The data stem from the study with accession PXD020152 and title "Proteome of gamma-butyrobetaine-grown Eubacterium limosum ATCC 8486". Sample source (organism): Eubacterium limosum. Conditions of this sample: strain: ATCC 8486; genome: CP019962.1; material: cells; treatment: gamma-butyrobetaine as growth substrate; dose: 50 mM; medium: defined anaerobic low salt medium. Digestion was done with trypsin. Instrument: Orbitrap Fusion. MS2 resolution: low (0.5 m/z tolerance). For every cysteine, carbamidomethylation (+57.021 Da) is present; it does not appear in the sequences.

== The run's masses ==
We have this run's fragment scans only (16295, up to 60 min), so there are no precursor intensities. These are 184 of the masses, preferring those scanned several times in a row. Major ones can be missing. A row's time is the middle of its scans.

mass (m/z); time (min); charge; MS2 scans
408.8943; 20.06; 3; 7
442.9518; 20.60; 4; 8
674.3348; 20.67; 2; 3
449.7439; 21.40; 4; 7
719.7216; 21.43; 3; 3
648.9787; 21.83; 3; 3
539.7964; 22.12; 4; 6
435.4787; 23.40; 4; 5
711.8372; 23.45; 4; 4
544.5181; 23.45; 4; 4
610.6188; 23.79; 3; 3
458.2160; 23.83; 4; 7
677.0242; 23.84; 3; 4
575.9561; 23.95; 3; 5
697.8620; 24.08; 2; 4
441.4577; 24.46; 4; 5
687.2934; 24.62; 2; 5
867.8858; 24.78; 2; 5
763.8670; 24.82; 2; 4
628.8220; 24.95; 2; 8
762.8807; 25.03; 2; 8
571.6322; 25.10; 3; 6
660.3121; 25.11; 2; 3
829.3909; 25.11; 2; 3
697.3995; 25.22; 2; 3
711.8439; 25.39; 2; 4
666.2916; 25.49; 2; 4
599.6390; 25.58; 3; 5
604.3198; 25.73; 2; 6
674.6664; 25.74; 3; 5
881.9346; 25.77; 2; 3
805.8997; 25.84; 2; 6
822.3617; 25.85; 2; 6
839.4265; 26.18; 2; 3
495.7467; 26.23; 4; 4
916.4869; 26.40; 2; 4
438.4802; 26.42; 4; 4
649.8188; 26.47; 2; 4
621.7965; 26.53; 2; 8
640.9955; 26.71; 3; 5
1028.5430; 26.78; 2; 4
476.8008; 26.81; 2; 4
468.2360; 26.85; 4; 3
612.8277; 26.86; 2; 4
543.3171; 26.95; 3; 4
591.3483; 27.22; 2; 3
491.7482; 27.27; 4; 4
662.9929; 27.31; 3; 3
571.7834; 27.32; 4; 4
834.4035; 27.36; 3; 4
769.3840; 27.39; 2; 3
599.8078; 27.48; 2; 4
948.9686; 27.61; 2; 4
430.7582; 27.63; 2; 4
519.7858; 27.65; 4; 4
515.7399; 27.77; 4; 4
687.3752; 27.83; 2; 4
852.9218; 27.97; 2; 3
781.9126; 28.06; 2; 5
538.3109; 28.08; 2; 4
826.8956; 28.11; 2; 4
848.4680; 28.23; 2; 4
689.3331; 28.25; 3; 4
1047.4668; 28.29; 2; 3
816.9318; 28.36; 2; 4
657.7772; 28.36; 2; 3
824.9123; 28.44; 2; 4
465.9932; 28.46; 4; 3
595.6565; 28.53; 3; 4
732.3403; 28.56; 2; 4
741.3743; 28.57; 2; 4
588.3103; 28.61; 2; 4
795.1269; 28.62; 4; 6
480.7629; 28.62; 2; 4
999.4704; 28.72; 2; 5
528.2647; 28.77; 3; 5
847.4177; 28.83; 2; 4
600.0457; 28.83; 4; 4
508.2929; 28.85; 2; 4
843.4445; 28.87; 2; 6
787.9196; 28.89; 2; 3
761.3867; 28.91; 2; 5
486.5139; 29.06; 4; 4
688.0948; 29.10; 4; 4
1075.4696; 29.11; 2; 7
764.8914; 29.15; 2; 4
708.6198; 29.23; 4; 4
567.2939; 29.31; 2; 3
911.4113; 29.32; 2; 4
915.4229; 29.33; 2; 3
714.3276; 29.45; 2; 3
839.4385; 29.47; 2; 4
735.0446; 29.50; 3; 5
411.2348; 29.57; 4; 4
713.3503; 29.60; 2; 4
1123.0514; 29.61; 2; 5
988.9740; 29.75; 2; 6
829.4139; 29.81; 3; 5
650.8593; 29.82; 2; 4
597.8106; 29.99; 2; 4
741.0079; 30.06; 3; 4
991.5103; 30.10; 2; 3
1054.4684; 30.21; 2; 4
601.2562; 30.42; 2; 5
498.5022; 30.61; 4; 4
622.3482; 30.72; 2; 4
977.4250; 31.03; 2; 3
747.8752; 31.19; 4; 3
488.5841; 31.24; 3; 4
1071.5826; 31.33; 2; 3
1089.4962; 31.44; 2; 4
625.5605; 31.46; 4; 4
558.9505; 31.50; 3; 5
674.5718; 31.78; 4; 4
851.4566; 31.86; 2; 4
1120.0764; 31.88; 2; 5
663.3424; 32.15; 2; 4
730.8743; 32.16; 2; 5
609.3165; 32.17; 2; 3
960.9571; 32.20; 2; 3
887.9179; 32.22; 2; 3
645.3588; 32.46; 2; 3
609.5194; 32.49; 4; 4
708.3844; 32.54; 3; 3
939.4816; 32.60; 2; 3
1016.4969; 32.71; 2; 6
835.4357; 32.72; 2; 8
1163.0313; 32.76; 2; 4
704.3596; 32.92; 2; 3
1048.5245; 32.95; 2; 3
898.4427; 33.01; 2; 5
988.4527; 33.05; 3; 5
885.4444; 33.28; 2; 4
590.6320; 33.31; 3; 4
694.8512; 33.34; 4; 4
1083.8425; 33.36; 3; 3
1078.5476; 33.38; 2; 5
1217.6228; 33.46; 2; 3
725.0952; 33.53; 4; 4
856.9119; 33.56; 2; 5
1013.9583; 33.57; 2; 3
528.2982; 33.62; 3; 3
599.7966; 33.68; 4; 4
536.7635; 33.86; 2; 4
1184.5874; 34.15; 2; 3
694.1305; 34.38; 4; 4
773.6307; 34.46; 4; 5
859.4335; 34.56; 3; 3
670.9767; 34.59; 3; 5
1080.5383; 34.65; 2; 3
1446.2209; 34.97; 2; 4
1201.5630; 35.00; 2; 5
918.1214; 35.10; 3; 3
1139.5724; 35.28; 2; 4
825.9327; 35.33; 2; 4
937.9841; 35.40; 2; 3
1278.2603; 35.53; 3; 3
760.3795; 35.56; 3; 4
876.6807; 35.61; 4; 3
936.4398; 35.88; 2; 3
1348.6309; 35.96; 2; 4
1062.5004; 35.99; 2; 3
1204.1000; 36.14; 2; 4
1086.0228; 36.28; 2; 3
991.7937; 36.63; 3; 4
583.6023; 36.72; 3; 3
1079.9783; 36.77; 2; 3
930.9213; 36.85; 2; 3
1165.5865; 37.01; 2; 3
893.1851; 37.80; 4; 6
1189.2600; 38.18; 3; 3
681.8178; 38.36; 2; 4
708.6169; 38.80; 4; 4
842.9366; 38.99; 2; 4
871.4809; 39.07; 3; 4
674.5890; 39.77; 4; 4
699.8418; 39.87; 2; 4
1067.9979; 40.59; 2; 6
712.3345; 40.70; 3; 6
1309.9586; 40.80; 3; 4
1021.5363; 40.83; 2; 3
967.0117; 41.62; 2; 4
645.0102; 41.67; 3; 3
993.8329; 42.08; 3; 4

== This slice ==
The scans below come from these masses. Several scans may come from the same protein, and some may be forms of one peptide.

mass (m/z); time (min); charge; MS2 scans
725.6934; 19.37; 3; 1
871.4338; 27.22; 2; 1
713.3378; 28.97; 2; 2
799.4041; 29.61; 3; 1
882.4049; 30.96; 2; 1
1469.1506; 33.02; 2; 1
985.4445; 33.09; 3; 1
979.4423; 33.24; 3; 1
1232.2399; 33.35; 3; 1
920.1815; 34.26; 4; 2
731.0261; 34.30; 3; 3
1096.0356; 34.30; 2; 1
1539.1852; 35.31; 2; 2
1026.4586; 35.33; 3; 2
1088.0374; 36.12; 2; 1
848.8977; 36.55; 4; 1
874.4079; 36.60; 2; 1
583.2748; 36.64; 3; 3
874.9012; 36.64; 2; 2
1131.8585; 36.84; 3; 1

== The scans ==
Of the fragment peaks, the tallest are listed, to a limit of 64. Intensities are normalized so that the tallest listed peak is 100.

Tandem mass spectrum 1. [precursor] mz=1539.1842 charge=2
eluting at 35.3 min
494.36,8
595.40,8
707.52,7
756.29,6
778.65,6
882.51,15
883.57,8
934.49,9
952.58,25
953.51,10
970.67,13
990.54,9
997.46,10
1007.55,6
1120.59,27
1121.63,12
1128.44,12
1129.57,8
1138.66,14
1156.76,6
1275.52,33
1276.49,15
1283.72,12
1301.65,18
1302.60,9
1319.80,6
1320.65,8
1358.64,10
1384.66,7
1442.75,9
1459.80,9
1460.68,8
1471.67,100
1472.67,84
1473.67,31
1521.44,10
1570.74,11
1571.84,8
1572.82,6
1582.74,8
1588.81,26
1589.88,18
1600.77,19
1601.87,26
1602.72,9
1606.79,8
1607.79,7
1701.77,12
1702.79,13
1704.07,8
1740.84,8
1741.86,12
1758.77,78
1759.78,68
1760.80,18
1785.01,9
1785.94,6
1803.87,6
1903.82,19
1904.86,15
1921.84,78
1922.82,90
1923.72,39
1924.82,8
Best candidate: GYTAYAETISVYGTEPVFMDGDDTPYSK
Probability correct: 0.99
From: Propanediol dehydratase (pduC, A0AAC9QSZ4)
Explained peaks:
y4	494.36
y5	595.40
b7	756.29
y8	882.51
y8 13C	883.57
y17-H2O++ or b9-H2O	952.58
b9	970.67
y9	997.46
y10	1128.44
y10 13C	1129.57
b11-H2O	1138.66
b11	1156.76
y11	1275.52
y11 13C	1276.49
b12-H2O	1301.65
b12-H2O 13C	1302.60
b12	1319.80
b13-H2O	1358.64
y13	1471.67
y13 13C	1472.67
y14-H2O	1582.74
b15-H2O	1588.81
b15-H2O 13C	1589.88
y14	1600.77
b15	1606.79
b15 13C	1607.79
y15	1701.77
y15 13C	1702.79
y16-H2O	1740.84
y16	1758.77
y16 13C	1759.78
y17-H2O	1903.82
y17-H2O 13C	1904.86
y17	1921.84
y17 13C	1922.82

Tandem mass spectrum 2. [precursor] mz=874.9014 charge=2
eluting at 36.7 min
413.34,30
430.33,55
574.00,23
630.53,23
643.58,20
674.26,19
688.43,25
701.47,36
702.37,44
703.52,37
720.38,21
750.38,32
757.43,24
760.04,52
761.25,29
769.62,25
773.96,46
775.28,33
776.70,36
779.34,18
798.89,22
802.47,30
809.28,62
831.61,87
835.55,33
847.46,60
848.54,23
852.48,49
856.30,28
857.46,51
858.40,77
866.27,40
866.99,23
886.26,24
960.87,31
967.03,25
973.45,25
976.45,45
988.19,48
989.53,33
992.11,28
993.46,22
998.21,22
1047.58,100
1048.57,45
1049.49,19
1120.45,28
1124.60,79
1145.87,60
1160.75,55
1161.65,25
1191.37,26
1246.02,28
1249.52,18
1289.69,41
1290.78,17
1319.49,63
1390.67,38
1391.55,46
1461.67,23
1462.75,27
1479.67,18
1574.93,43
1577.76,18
Best candidate: DNMVQ(deam)IACDAAEAAIR
Probability correct: 0.70
Runners-up: DN(deam)MVQIACDAAEAAIR (0.20)
Same sequence; the site is what is uncertain.
From: Propanediol dehydratase (pduC, A0AAC9QSZ4)
Explained peaks (best match):
y4	430.33
y6	630.53
y7	701.47
b6	702.37
parent-H2O++	866.27
y9	976.45
y10	1047.58
y11	1160.75
y11 13C	1161.65
y12	1289.69
y12 13C	1290.78
b12	1319.49
b13	1390.67
b14	1461.67

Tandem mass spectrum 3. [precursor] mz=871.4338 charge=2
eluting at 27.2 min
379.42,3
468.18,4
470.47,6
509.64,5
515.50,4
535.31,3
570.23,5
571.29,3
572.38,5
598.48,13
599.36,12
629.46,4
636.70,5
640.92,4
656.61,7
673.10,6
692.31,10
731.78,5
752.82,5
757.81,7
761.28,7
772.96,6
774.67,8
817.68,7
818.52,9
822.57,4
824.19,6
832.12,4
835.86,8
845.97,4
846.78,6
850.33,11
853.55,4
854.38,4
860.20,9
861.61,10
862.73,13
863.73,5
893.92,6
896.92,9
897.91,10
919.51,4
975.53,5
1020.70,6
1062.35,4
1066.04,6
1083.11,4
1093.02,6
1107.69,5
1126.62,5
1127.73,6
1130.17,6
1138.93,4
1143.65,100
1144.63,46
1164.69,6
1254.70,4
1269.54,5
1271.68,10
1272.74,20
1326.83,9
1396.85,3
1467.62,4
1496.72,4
Best candidate: IDAGLQ(deam)PADEDTVVAAR
Probability correct: 0.95
From: Propanediol dehydratase (pduC, A0AAC9QSZ4)
Explained peaks:
b5	470.47
y5	515.50
y11++	572.38
y6-H2O	598.48
parent-H2O++	862.73
y9	975.53
y11	1143.65
y11 13C	1144.63
y12-H2O	1254.70
y12	1272.74
b13	1326.83

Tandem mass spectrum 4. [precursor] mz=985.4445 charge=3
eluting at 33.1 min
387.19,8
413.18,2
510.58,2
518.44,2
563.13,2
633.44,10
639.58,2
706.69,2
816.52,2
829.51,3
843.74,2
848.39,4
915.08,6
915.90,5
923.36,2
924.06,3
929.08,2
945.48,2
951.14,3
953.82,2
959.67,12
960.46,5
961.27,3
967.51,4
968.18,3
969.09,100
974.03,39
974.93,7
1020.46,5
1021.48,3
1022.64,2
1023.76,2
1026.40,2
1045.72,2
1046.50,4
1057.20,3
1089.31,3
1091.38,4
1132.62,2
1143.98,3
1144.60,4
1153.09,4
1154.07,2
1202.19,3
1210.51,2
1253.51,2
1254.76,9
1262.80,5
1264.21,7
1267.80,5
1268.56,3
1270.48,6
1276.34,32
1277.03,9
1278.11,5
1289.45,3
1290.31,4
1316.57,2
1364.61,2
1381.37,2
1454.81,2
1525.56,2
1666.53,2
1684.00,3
Best candidate: ELGLPEITDEEVEAGTYANGSQDM(ox)PDR with an M+2 precursor
Probability correct: 0.30
Runners-up: ELGLPEITDEEVEAGTYAN(deam)GSQDM(ox)PDR with an M+1 precursor (0.30); another sequence or form (0.40)
Deamidation and a 13C precursor both add about 1 Da.
From: Propanediol dehydratase (pduC, A0AAC9QSZ4), if the peptide is right
Explained peaks (best match):
y3	387.19
y9++	518.44
b17-H2O++	915.08
b17++	924.06
b18++	959.67
y23++	1270.48
b14	1525.56

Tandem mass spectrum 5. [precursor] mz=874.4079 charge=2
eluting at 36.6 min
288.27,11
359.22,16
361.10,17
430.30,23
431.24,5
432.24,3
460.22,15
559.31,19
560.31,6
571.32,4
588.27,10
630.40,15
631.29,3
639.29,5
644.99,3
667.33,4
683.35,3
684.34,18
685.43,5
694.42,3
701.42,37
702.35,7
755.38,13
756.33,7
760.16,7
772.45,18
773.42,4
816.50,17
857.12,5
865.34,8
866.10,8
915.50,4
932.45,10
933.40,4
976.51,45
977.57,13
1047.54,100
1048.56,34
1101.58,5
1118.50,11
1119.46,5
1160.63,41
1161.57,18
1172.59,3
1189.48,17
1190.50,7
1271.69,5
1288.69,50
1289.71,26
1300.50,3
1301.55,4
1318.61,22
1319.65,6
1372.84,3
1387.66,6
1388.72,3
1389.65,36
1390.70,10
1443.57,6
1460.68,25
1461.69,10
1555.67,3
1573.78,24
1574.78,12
Best candidate: DNMVQIACDAAEAAIR
Probability correct: 0.99
From: Propanediol dehydratase (pduC, A0AAC9QSZ4)
Explained peaks:
y2	288.27
y3	359.22
b3	361.10
y4	430.30
y4 13C	431.24
b4	460.22
y5	559.31
b5-NH3	571.32
b5	588.27
y6	630.40
y6 13C	631.29
y12++	644.99
b6-NH3	684.34
b6-NH3 13C	685.43
y13++	694.42
y7 or b6	701.42
b7-NH3	755.38
b7-NH3 13C	756.33
y14++	760.16
b7	772.45
b7 13C	773.42
y8	816.50
b8-NH3	915.50
b8	932.45
b8 13C	933.40
y9	976.51
y9 13C	977.57
y10	1047.54
y10 13C	1048.56
b10-NH3	1101.58
b10	1118.50
b10 13C	1119.46
y11	1160.63
y11 13C	1161.57
b11-NH3	1172.59
b11	1189.48
b11 13C	1190.50
y12-NH3	1271.69
y12	1288.69
y12 13C	1289.71
b12-H2O	1300.50
b12-NH3	1301.55
b12	1318.61
b12 13C	1319.65
y13	1387.66
y13 13C	1388.72
b13	1389.65
b13 13C	1390.70
b14-NH3	1443.57
b14	1460.68
b14 13C	1461.69
b15-H2O	1555.67
b15	1573.78
b15 13C	1574.78

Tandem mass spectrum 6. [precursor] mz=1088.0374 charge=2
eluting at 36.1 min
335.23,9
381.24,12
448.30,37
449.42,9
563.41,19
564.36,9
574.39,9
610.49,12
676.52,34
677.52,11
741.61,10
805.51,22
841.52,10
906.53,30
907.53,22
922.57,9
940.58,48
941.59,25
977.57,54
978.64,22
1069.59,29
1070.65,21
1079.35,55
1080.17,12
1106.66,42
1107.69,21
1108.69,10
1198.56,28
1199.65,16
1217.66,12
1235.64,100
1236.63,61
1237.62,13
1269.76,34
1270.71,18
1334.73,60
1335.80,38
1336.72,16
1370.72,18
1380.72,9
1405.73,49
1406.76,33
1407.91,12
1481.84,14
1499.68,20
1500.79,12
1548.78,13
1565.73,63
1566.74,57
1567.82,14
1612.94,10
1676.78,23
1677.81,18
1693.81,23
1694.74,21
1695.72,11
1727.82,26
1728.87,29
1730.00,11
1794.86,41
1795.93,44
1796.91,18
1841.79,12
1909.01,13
Best candidate: PGILTQCAVEEATELDLGMK
Probability correct: 0.99
From: Propanediol dehydratase (pduC, A0AAC9QSZ4)
Explained peaks:
y3	335.23
b4	381.24
y4	448.30
y4 13C	449.42
y5	563.41
y5 13C	564.36
b6	610.49
y6	676.52
y6 13C	677.52
y7	805.51
b8	841.52
y8	906.53
y8 13C	907.53
b9-H2O	922.57
b9	940.58
b9 13C	941.59
y9	977.57
y9 13C	978.64
b10	1069.59
b10 13C	1070.65
parent-H2O++	1079.35
y10	1106.66
y10 13C	1107.69
b11	1198.56
b11 13C	1199.65
y11-H2O	1217.66
y11	1235.64
y11 13C	1236.63
b12	1269.76
b12 13C	1270.71
y12	1334.73
y12 13C	1335.80
b13	1370.72
y13	1405.73
y13 13C	1406.76
b14-H2O	1481.84
b14	1499.68
b14 13C	1500.79
y14-NH3	1548.78
y14	1565.73
y14 13C	1566.74
b15	1612.94
y15-NH3	1676.78
y15-NH3 13C	1677.81
y15	1693.81
y15 13C	1694.74
b16	1727.82
b16 13C	1728.87
y16	1794.86
y16 13C	1795.93

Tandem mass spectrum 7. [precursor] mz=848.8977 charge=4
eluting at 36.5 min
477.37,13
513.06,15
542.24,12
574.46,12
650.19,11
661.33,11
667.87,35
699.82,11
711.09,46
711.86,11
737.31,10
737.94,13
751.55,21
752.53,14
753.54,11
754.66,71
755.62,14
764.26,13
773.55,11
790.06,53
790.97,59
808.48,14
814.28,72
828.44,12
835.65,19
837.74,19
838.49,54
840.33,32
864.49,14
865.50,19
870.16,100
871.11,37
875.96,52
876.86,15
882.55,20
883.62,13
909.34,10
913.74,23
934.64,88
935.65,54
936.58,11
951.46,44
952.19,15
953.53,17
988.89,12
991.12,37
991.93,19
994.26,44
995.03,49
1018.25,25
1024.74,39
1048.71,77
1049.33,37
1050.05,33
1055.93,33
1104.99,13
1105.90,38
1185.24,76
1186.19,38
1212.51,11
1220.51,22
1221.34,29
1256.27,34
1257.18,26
Best candidate: EVLAENLLAACLDLECASSNDQTFTHSDLR
Probability correct: 0.99
From: Propanediol dehydratase (pduC, A0AAC9QSZ4)
Explained peaks:
b5	542.24
y19+++	737.31
y14++	790.06
y21+++	814.28
b8-H2O	864.49
b8-NH3	865.50
y15++	870.16
b8	882.55
b8 13C	883.62
y16++	934.64
y25+++	951.46
b9	953.53
y17++	991.12
y26+++	994.26
b10	1024.74
y18++	1048.71
y19++	1104.99
y20++	1185.24
y21++	1220.51
y22++	1256.27

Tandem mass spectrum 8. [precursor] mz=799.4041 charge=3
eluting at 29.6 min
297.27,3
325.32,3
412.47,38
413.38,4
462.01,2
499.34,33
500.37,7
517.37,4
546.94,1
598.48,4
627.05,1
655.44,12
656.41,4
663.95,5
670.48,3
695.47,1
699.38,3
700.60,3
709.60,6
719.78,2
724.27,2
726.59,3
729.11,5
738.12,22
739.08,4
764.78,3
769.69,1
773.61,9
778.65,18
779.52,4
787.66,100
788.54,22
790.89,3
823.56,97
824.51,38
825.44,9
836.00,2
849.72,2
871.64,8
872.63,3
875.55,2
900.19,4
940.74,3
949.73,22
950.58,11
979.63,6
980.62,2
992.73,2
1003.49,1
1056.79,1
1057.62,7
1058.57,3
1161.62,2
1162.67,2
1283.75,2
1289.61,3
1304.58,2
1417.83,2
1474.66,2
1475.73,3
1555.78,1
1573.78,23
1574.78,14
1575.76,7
Best candidate: GAGVQGTQN(deam)GSVSCIGVPAGVPGGIR
Probability correct: 0.90
From: Propanediol dehydratase (pduC, A0AAC9QSZ4)
Explained peaks:
y9++	412.47
y5	499.34
y5 13C	500.37
y6	598.48
y7	655.44
y7 13C	656.41
y14++	670.48
b8	699.38
y8	726.59
b16++	738.12
b17-H2O++	778.65
b17++	787.66
y9	823.56
y9 13C	824.51
b18++	836.00
b20++	900.19
b21++	949.73
y11	979.63
y11 13C	980.62
b12	1057.62
b12 13C	1058.57
b14	1304.58
b16	1474.66
b16 13C	1475.73
b17	1573.78
b17 13C	1574.78

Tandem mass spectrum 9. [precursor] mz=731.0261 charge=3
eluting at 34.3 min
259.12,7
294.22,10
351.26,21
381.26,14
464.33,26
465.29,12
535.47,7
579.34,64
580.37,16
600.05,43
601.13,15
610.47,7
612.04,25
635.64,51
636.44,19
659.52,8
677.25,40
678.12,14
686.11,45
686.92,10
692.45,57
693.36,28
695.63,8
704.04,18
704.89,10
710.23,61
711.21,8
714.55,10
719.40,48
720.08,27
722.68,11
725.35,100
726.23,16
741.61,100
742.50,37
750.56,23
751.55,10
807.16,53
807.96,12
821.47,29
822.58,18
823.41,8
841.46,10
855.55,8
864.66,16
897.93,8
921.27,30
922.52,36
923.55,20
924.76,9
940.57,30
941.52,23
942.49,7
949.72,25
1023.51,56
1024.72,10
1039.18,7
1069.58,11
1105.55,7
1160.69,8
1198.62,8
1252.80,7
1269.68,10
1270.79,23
Relative to scan 6, this peptide measures about 16.00 Da heavier. Recurring here: that scan's b4, b6, b8, b9, b10, b11 and b12. Moved by the same mass: that scan's y3 to 351.26, y4 to 464.33, y5 to 579.34, y6 to 692.45, y7 to 821.47.
Best candidate: PGILTQCAVEEATELDLGM(ox)K
Probability correct: 0.99
From: Propanediol dehydratase (pduC, A0AAC9QSZ4)
Explained peaks:
y2	294.22
y3	351.26
b4	381.26
y4	464.33
b10++	535.47
y5	579.34
y5 13C	580.37
b11++	600.05
b6	610.47
b12++	635.64
b13++	686.11
y6	692.45
y6 13C	693.36
parent-H2O+++	725.35
b14-H2O++	741.61
b14++	750.56
b15++	807.16
y7	821.47
y7 13C	822.58
b8	841.46
y15++ or b16-H2O++	855.55
b16++	864.66
b17++	921.27
y8	922.52
b9	940.57
b9 13C	941.52
b18++	949.72
b10	1069.58
y10-NH3	1105.55
b11	1198.62
b12	1269.68

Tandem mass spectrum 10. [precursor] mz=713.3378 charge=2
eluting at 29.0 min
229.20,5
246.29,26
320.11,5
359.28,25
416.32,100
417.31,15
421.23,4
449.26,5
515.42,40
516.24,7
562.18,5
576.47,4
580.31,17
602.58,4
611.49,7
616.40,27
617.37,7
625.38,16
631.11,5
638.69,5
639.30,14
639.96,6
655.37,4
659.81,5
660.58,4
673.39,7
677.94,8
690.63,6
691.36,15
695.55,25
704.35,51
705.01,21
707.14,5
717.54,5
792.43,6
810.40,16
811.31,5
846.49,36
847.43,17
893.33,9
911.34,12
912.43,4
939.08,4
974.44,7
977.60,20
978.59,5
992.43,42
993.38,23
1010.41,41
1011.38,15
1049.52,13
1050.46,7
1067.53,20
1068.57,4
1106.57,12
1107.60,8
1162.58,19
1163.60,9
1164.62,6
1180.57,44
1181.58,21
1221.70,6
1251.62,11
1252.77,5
Best candidate: GFDEMETTVGIAR
Probability correct: 0.99
From: Propanediol dehydratase (pduC, A0AAC9QSZ4)
Explained peaks:
y2-NH3	229.20
y2	246.29
b3	320.11
y3	359.28
y4	416.32
y4 13C	417.31
a4	421.23
b4	449.26
y5	515.42
y5 13C	516.24
b5-H2O	562.18
b5	580.31
y11++	611.49
y6	616.40
y6 13C	617.37
b6-H2O	691.36
parent-H2O++	704.35
y7	717.54
b7-H2O	792.43
b7	810.40
b7 13C	811.31
y8	846.49
y8 13C	847.43
b8-H2O	893.33
b8	911.34
b8 13C	912.43
y9	977.60
y9 13C	978.59
b9-H2O	992.43
b9-H2O 13C	993.38
b9	1010.41
b9 13C	1011.38
b10-H2O	1049.52
b10-H2O 13C	1050.46
b10	1067.53
b10 13C	1068.57
y10	1106.57
y10 13C	1107.60
b11-H2O	1162.58
b11-H2O 13C	1163.60
b11	1180.57
b11 13C	1181.58
y11	1221.70
b12	1251.62
b12 13C	1252.77

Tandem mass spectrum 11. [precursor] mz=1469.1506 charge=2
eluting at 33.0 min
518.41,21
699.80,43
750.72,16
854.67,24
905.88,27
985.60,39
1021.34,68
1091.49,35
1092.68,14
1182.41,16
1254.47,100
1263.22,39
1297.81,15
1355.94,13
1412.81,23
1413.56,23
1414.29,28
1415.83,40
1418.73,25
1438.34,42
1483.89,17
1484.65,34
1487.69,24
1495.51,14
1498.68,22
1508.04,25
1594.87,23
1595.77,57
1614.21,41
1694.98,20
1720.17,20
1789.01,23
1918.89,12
Best candidate: ELGLPEITDEEVEAGTYAN(deam)GSQDMPDR
Probability correct: 0.75
Runners-up: ELGLPEITDEEVEAGTYANGSQ(deam)DMPDR (0.10); another sequence or form (0.15)
Same sequence; the site is what is uncertain.
From: Propanediol dehydratase (pduC, A0AAC9QSZ4)
Explained peaks (best match):
y4	518.41
y18++	985.60
y10	1091.49
y10 13C	1092.68
y11	1254.47
y23++	1263.22
a12	1297.81
y13	1412.81
y14	1483.89
y15-H2O	1594.87
y15-NH3	1595.77

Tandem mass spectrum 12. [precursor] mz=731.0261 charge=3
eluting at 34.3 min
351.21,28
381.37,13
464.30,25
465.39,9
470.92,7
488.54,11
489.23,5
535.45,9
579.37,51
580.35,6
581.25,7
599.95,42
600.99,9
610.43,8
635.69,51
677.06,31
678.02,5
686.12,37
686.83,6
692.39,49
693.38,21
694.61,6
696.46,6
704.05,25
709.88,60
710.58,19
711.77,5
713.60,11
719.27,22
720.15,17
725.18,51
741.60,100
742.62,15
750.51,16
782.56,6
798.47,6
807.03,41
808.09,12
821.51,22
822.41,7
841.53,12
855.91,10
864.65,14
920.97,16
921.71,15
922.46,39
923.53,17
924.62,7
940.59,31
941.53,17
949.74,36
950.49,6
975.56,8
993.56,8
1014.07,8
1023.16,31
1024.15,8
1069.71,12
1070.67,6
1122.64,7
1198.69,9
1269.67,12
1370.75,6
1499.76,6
Same precursor as scan 9 and at about the same time. Recurring here: scan 9's b17++, b18++, y3, y4, y5, y6, y7 and y8.
Best candidate: PGILTQCAVEEATELDLGM(ox)K
Probability correct: 0.99
From: Propanediol dehydratase (pduC, A0AAC9QSZ4)
Explained peaks:
y3	351.21
b4	381.37
y4	464.30
y4 13C	465.39
b9++	470.92
b10++	535.45
y5	579.37
y5 13C	580.35
b11++	599.95
b6	610.43
b12++	635.69
b13-H2O++	677.06
b13++	686.12
y6	692.39
y6 13C	693.38
parent-H2O+++	725.18
b14-H2O++	741.60
b14++	750.51
y14-H2O++	782.56
b15++	807.03
y7	821.51
y7 13C	822.41
b8	841.53
b16++	864.65
b17++	920.97
y8	922.46
b9 or b18-H2O++	940.59
b18++	949.74
y9-H2O	975.56
y9	993.56
b19-H2O++	1014.07
b19++	1023.16
b10	1069.71
b10 13C	1070.67
y10	1122.64
b11	1198.69
b12	1269.67
b13	1370.75
b14	1499.76

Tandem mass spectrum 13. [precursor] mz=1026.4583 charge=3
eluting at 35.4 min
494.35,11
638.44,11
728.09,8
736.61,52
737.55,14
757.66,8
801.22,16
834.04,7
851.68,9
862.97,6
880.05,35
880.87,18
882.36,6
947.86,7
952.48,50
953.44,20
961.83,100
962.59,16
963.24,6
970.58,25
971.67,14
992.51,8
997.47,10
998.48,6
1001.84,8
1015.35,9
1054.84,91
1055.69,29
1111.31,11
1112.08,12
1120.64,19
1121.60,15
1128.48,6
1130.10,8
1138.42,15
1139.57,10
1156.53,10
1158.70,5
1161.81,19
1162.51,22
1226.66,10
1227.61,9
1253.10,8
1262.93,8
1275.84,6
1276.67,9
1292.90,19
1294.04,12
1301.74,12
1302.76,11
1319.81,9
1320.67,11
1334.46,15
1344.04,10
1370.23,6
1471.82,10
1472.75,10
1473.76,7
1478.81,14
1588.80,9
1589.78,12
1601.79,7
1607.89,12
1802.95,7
The same neutral mass as scan 1, in a different charge state and at about the same time. Shared peaks include scan 1's b9, b11, b12, y4, y8, y9, y10 and y13.
Best candidate: GYTAYAETISVYGTEPVFMDGDDTPYSK
Probability correct: 0.90
From: Propanediol dehydratase (pduC, A0AAC9QSZ4)
Explained peaks:
y4	494.35
y11++	638.44
y13++	736.61
y14++	801.22
y15++	851.68
y16++	880.05
y8	882.36
b9-H2O or y17-H2O++	952.48
y17++	961.83
b9	970.58
b9 13C	971.67
y9	997.47
y9 13C	998.48
y19++	1054.84
y20++ or y10-NH3	1111.31
y10	1128.48
b11-H2O	1138.42
b11-H2O 13C	1139.57
b11	1156.53
y21++	1161.81
b24++	1292.90
b12-H2O	1301.74
b12-H2O 13C	1302.76
b12	1319.81
y13	1471.82
y13 13C	1472.75
b15-H2O	1588.80
b17	1802.95

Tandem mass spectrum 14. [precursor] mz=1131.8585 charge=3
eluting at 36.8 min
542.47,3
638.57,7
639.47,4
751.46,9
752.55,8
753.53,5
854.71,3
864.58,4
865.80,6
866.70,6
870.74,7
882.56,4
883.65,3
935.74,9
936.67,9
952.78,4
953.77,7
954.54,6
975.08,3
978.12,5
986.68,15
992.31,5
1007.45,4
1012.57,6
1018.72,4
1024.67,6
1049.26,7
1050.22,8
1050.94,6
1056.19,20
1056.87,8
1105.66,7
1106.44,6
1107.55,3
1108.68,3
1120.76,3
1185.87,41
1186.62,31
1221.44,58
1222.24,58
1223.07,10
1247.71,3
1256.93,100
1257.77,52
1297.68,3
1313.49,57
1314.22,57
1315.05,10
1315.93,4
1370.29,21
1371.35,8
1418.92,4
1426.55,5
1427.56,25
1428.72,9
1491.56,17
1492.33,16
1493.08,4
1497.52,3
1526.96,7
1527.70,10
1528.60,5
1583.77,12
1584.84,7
Compared with scan 7, this peptide measures about 0.99 Da heavier. Shared peaks include that scan's b5, b8 and b10.
Best candidate: EVLAENLLAACLDLECASSN(deam)DQTFTHSDLR
Probability correct: 0.60
Runners-up: EVLAENLLAACLDLECASSNDQ(deam)TFTHSDLR (0.25); another sequence or form (0.15)
Same sequence; the site is what is uncertain.
From: Propanediol dehydratase (pduC, A0AAC9QSZ4)
Explained peaks (best match):
b5	542.47
b7-H2O	751.46
b8-H2O	864.58
b8	882.56
b8 13C	883.65
b10-NH3	1007.45
b10	1024.67
y28+++	1056.19
y19++	1105.66
y20++	1185.87
y21++	1221.44
y22++	1256.93
b12	1297.68
y23++	1313.49
y25++	1426.55
y26++ or y13-NH3	1491.56
y27++	1526.96

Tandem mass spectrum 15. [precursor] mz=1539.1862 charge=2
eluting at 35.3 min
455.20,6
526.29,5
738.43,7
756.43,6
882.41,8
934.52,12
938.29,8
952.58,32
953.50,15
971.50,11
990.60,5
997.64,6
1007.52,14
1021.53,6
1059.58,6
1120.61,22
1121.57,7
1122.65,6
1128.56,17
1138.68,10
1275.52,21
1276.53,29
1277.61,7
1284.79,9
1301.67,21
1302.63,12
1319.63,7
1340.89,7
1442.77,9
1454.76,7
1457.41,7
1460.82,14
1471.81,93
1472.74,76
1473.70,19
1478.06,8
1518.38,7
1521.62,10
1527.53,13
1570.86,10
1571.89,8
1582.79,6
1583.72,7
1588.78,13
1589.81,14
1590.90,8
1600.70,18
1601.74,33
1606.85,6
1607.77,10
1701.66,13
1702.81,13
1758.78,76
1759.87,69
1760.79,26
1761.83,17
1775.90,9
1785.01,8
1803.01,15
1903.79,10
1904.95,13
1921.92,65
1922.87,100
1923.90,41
The same precursor as scan 1 and at about the same time. The peaks in common include that scan's y9, y10, y11, y13, y14, y15, y16 and y17.
Best candidate: GYTAYAETISVYGTEPVFMDGDDTPYSK
Probability correct: 0.90
From: Propanediol dehydratase (pduC, A0AAC9QSZ4)
Explained peaks:
b7-H2O	738.43
b7	756.43
y8	882.41
b9-H2O	952.58
b9-H2O 13C	953.50
y9	997.64
y10	1128.56
b11-H2O	1138.68
y11	1275.52
b12-H2O	1301.67
b12-H2O 13C	1302.63
b12	1319.63
y13-NH3	1454.76
y13	1471.81
y13 13C	1472.74
y14-H2O	1582.79
y14-NH3	1583.72
b15-H2O	1588.78
y14	1600.70
b15	1606.85
y15	1701.66
y15 13C	1702.81
y16	1758.78
y16 13C	1759.87
b17-H2O	1785.01
b17	1803.01
y17	1921.92

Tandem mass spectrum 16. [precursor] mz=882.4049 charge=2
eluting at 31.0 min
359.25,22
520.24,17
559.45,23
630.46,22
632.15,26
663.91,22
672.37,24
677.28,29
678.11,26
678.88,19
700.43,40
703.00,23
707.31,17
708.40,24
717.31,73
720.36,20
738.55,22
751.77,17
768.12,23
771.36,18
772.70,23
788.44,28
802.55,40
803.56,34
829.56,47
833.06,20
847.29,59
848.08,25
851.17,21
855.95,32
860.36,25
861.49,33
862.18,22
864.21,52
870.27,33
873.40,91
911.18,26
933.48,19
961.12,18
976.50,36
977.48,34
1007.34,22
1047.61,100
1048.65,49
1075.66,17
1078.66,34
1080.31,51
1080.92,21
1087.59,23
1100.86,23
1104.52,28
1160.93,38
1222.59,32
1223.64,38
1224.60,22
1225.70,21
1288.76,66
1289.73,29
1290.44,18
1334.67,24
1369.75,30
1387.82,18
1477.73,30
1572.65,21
Against scan 5, this peptide measures about 15.99 Da heavier. Recurring here: scan 5's y5, y6, y9, y10, y11, y12 and y13. Moved by the same mass, divided by the ion's charge: scan 5's b7 to 788.44, b12 to 1334.67, y14++ to 768.12.
Best candidate: DNM(ox)VQIACDAAEAAIR
Probability correct: 0.99
From: Propanediol dehydratase (pduC, A0AAC9QSZ4)
Explained peaks:
y3 or b3-H2O	359.25
y5	559.45
y6	630.46
b6-NH3	700.43
b6	717.31
y14++	768.12
b7-NH3	771.36
b7	788.44
parent-H2O++	873.40
y9	976.50
y10	1047.61
y10 13C	1048.65
y11	1160.93
y12	1288.76
y12 13C	1289.73
b12	1334.67
y13	1387.82
b15-NH3	1572.65

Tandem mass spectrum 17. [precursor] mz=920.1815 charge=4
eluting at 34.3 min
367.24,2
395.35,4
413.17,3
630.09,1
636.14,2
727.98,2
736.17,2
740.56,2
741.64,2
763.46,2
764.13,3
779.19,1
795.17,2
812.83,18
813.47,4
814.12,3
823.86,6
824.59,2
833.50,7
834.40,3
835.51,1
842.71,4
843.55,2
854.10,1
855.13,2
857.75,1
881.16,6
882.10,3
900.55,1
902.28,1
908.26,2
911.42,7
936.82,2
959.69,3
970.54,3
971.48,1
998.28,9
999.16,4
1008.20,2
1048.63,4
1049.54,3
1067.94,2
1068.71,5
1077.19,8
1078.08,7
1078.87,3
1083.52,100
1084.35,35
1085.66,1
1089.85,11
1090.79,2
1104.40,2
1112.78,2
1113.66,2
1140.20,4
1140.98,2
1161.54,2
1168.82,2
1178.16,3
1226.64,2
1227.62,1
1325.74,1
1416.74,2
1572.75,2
Best candidate: ELGLPEITDEEVEAGTYAN(deam)GSQDMPDRDVVADLK
Probability correct: 0.40
Runners-up: ELGLPEITDEEVEAGTYANGSQ(deam)DMPDRDVVADLK (0.10); another sequence or form (0.50)
Same sequence; the site is what is uncertain.
From: Propanediol dehydratase (pduC, A0AAC9QSZ4), if the peptide is right
Explained peaks (best match):
b4-H2O	395.35
b4	413.17
y16++	881.16
b18++	959.69
y18++	998.28
y19++	1048.63
y20++	1077.19
y30-H2O+++ or y30-NH3+++	1083.52

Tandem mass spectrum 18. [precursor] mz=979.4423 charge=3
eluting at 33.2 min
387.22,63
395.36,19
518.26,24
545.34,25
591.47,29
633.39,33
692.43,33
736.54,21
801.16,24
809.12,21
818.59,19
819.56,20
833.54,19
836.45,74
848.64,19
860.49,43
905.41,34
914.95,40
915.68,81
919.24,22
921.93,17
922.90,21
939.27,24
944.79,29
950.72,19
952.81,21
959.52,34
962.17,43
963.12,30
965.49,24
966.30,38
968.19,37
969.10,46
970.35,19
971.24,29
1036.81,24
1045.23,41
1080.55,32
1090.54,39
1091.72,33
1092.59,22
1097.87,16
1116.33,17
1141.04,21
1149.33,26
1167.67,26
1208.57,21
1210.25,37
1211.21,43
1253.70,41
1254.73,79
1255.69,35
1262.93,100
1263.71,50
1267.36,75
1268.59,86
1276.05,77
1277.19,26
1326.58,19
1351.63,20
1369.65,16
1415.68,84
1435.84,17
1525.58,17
Best candidate: ELGLPEITDEEVEAGTYANGSQDMPDR
Probability correct: 0.99
From: Propanediol dehydratase (pduC, A0AAC9QSZ4)
Explained peaks:
y3	387.22
b4-H2O	395.36
y4	518.26
y5	633.39
b16-H2O++	833.54
y8	905.41
b17-H2O++	914.95
b18++	959.52
b20++	1045.23
y10	1090.54
y10 13C	1091.72
y21++	1149.33
b11-H2O	1208.57
b23++	1210.25
y11	1253.70
y23++	1262.93
b24++	1276.05
b14	1525.58

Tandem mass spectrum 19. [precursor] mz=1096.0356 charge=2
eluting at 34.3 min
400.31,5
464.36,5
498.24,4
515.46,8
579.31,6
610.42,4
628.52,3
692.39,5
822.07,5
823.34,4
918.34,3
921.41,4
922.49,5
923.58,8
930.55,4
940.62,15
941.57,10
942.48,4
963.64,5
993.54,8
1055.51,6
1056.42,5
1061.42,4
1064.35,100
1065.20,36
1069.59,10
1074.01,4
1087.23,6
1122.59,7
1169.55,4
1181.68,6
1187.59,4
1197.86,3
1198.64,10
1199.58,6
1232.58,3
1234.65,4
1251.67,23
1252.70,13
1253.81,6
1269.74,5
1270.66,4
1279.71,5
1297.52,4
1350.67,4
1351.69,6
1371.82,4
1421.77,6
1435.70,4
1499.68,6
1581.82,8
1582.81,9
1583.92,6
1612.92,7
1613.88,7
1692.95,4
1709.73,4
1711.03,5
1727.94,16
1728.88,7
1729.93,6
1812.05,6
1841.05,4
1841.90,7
The same neutral mass as scan 9, in a different charge state and at about the same time. Shared peaks include scan 9's b6, b9, b10, b11, b12, y5 and y6.
Best candidate: PGILTQCAVEEATELDLGM(ox)K
Probability correct: 0.99
From: Propanediol dehydratase (pduC, A0AAC9QSZ4)
Explained peaks:
y5	579.31
b6	610.42
y6	692.39
b9-NH3	923.58
b9	940.62
b9 13C	941.57
y9	993.54
b10	1069.59
parent-H2O++	1087.23
y10	1122.59
b11-NH3	1181.68
b11	1198.64
b11 13C	1199.58
y11-NH3	1234.65
y11	1251.67
b12	1269.74
b12 13C	1270.66
y12	1350.67
y13	1421.77
b14	1499.68
y14	1581.82
y14 13C	1582.81
b15	1612.92
b15 13C	1613.88
b16	1727.94
b16 13C	1728.88
b17	1841.05

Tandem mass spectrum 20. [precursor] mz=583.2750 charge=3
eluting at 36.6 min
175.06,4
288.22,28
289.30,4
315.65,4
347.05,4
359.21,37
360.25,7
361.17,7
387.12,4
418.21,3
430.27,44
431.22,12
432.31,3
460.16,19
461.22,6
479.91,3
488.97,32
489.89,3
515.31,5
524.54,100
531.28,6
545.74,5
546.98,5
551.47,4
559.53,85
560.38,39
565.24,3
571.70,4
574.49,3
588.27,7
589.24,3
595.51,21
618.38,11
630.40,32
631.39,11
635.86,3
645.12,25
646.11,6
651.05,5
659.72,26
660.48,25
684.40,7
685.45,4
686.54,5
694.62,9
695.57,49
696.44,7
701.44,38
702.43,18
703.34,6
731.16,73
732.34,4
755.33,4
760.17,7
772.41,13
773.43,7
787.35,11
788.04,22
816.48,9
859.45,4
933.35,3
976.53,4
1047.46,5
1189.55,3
Same neutral mass as scan 5, in a different charge state and at about the same time. Recurring here: scan 5's y2, y3, y4, y6, y8, y9, y12++ and y13++.
Best candidate: DNMVQIACDAAEAAIR
Probability correct: 0.99
From: Propanediol dehydratase (pduC, A0AAC9QSZ4)
Explained peaks:
y1	175.06
y2	288.22
y3	359.21
y3 13C	360.25
y4	430.27
y4 13C	431.22
b4	460.16
b4 13C	461.22
y9++	488.97
y10++ or b9++	524.54
y5 or b10++	559.53
b5	588.27
b5 13C	589.24
b11++	595.51
y6	630.40
y6 13C	631.39
y12-H2O++	635.86
y12++	645.12
b12++	659.72
y13++	694.62
b13++	695.57
y7	701.44
y7 13C	702.43
b14++	731.16
b7-NH3	755.33
b7	772.41
b7 13C	773.43
b15++	787.35
y8	816.48
y9	976.53
b11	1189.55

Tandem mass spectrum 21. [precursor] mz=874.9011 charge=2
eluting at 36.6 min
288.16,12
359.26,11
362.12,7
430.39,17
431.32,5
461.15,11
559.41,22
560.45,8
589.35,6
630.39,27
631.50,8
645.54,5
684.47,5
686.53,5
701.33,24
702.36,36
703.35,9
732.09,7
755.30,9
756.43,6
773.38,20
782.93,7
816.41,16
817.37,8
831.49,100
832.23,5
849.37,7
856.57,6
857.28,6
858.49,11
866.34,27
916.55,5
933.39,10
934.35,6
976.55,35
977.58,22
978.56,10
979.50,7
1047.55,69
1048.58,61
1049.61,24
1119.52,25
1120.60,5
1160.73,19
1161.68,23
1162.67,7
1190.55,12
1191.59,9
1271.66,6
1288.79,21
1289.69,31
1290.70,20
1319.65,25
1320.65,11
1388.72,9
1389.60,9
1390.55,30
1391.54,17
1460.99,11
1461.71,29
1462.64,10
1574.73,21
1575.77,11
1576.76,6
Relative to scan 20, this peptide measures about 0.98 Da heavier. The peaks in common include scan 20's y2, y3, y4, y6, y7, y8 and y9.
Best candidate: DN(deam)MVQIACDAAEAAIR
Probability correct: 0.90
Runners-up: DNMVQ(deam)IACDAAEAAIR (0.10)
Same sequence; the site is what is uncertain.
From: Propanediol dehydratase (pduC, A0AAC9QSZ4)
Explained peaks (best match):
y2	288.16
y3	359.26
b3	362.12
y4	430.39
y4 13C	431.32
b4	461.15
y5	559.41
y5 13C	560.45
b5	589.35
y6	630.39
y6 13C	631.50
y7	701.33
b6	702.36
b6 13C	703.35
b7-H2O	755.30
b7	773.38
y8	816.41
b8-NH3	916.55
b8	933.39
b8 13C	934.35
y9	976.55
y9 13C	977.58
y10	1047.55
b10	1119.52
b10 13C	1120.60
y11	1160.73
b11	1190.55
b11 13C	1191.59
y12-NH3	1271.66
y12	1288.79
b12	1319.65
b12 13C	1320.65
b13	1390.55
b13 13C	1391.54
b14	1461.71
b14 13C	1462.64
b15	1574.73
b15 13C	1575.77

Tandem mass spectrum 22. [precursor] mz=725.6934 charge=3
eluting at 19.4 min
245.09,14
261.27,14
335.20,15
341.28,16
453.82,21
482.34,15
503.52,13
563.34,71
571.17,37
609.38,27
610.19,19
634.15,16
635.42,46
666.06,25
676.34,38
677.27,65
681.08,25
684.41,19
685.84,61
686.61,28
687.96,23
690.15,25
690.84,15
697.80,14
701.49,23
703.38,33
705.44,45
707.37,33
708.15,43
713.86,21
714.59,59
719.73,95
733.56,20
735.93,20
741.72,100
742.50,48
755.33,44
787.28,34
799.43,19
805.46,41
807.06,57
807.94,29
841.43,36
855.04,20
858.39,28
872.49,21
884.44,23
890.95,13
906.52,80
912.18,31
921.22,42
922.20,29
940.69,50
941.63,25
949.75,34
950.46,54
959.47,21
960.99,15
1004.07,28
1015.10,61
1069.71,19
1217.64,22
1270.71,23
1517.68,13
The same neutral mass as scan 6, at another charge, but 17 min earlier. Recurring here: that scan's b8, b10, y3, y5, y6, y7 and y8.
Best candidate: PGILTQCAVEEATELDLGMK
Probability correct: 0.99
From: Propanediol dehydratase (pduC, A0AAC9QSZ4)
Explained peaks:
y2-NH3	261.27
y3	335.20
y8++	453.82
b5	482.34
y5	563.34
y11-H2O++	609.38
b12++	635.42
y6	676.34
b13++	685.84
y13++	703.38
parent-H2O+++	719.73
y7	805.46
b15++	807.06
b8	841.43
y8	906.52
b17-H2O++	912.18
b17++	921.22
b18-H2O++ or b9	940.69
b18++	949.75
y9-H2O	959.47
b19++	1015.10
b10	1069.71
y11-H2O	1217.64

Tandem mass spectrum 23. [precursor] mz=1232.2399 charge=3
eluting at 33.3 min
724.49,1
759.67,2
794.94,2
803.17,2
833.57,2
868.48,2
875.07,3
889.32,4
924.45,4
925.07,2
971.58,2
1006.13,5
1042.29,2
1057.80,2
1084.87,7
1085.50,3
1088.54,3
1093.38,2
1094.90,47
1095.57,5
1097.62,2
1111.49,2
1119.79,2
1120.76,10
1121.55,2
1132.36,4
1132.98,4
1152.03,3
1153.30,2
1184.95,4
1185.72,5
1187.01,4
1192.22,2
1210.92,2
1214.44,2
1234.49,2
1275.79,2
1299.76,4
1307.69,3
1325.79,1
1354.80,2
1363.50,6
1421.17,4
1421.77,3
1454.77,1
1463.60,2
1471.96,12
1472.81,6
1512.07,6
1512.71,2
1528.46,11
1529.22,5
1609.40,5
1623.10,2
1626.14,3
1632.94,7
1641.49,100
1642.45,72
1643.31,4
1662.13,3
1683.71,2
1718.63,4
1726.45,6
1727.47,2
Best candidate: ELGLPEITDEEVEAGTYAN(deam)GSQDM(ox)PDRDVVADLK with an M+1 precursor
Probability correct: 0.60
Runners-up: another sequence or form (0.40)
From: Propanediol dehydratase (pduC, A0AAC9QSZ4), if the peptide is right
Explained peaks:
y18++	1006.13
y30+++	1094.90
y21++	1120.76
y22++	1184.95
y23++	1234.49
b12-H2O	1307.69
y26++	1421.17
y27++	1471.96
y28++	1528.46
y30++	1641.49
y32++	1726.45

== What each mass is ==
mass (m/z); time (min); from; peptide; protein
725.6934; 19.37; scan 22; PGILTQCAVEEATELDLGMK; pduC
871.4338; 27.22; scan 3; IDAGLQ(deam)PADEDTVVAAR; pduC
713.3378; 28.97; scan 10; GFDEMETTVGIAR; pduC
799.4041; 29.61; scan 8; GAGVQGTQN(deam)GSVSCIGVPAGVPGGIR; pduC
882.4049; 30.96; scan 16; DNM(ox)VQIACDAAEAAIR; pduC
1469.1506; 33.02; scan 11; ELGLPEITDEEVEAGTYAN(deam)GSQDMPDR (site uncertain); pduC
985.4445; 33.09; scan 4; ELGLPEITDEEVEAGTYANGSQDM(ox)PDR with an M+2 precursor (only a guess); pduC, if the peptide is right
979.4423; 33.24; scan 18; ELGLPEITDEEVEAGTYANGSQDMPDR; pduC
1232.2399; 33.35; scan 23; ELGLPEITDEEVEAGTYAN(deam)GSQDM(ox)PDRDVVADLK with an M+1 precursor (uncertain); pduC, if the peptide is right
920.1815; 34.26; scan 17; ELGLPEITDEEVEAGTYAN(deam)GSQDMPDRDVVADLK (only a guess); pduC, if the peptide is right
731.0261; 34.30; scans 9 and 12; PGILTQCAVEEATELDLGM(ox)K; pduC
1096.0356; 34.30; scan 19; PGILTQCAVEEATELDLGM(ox)K; pduC
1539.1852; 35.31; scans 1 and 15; GYTAYAETISVYGTEPVFMDGDDTPYSK; pduC
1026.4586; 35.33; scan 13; GYTAYAETISVYGTEPVFMDGDDTPYSK; pduC
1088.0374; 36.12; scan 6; PGILTQCAVEEATELDLGMK; pduC
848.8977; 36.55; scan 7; EVLAENLLAACLDLECASSNDQTFTHSDLR; pduC
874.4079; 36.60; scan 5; DNMVQIACDAAEAAIR; pduC
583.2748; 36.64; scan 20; DNMVQIACDAAEAAIR; pduC
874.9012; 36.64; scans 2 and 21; DN(deam)MVQIACDAAEAAIR (site uncertain); pduC
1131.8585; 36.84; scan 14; EVLAENLLAACLDLECASSN(deam)DQTFTHSDLR (site uncertain); pduC

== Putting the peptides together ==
- Scans 1, 2, 3, 5, 6, 7, 8, 9, 10, 11, 12, 13, 14, 15, 16, 18, 19, 20, 21 and 22: 8 peptides of Propanediol dehydratase (pduC, A0AAC9QSZ4). These scans cover residues 149-177, 195-242, 289-344, 396-412 and 425-451 of its 552 residues. Scans 4, 17 and 23 may belong here too.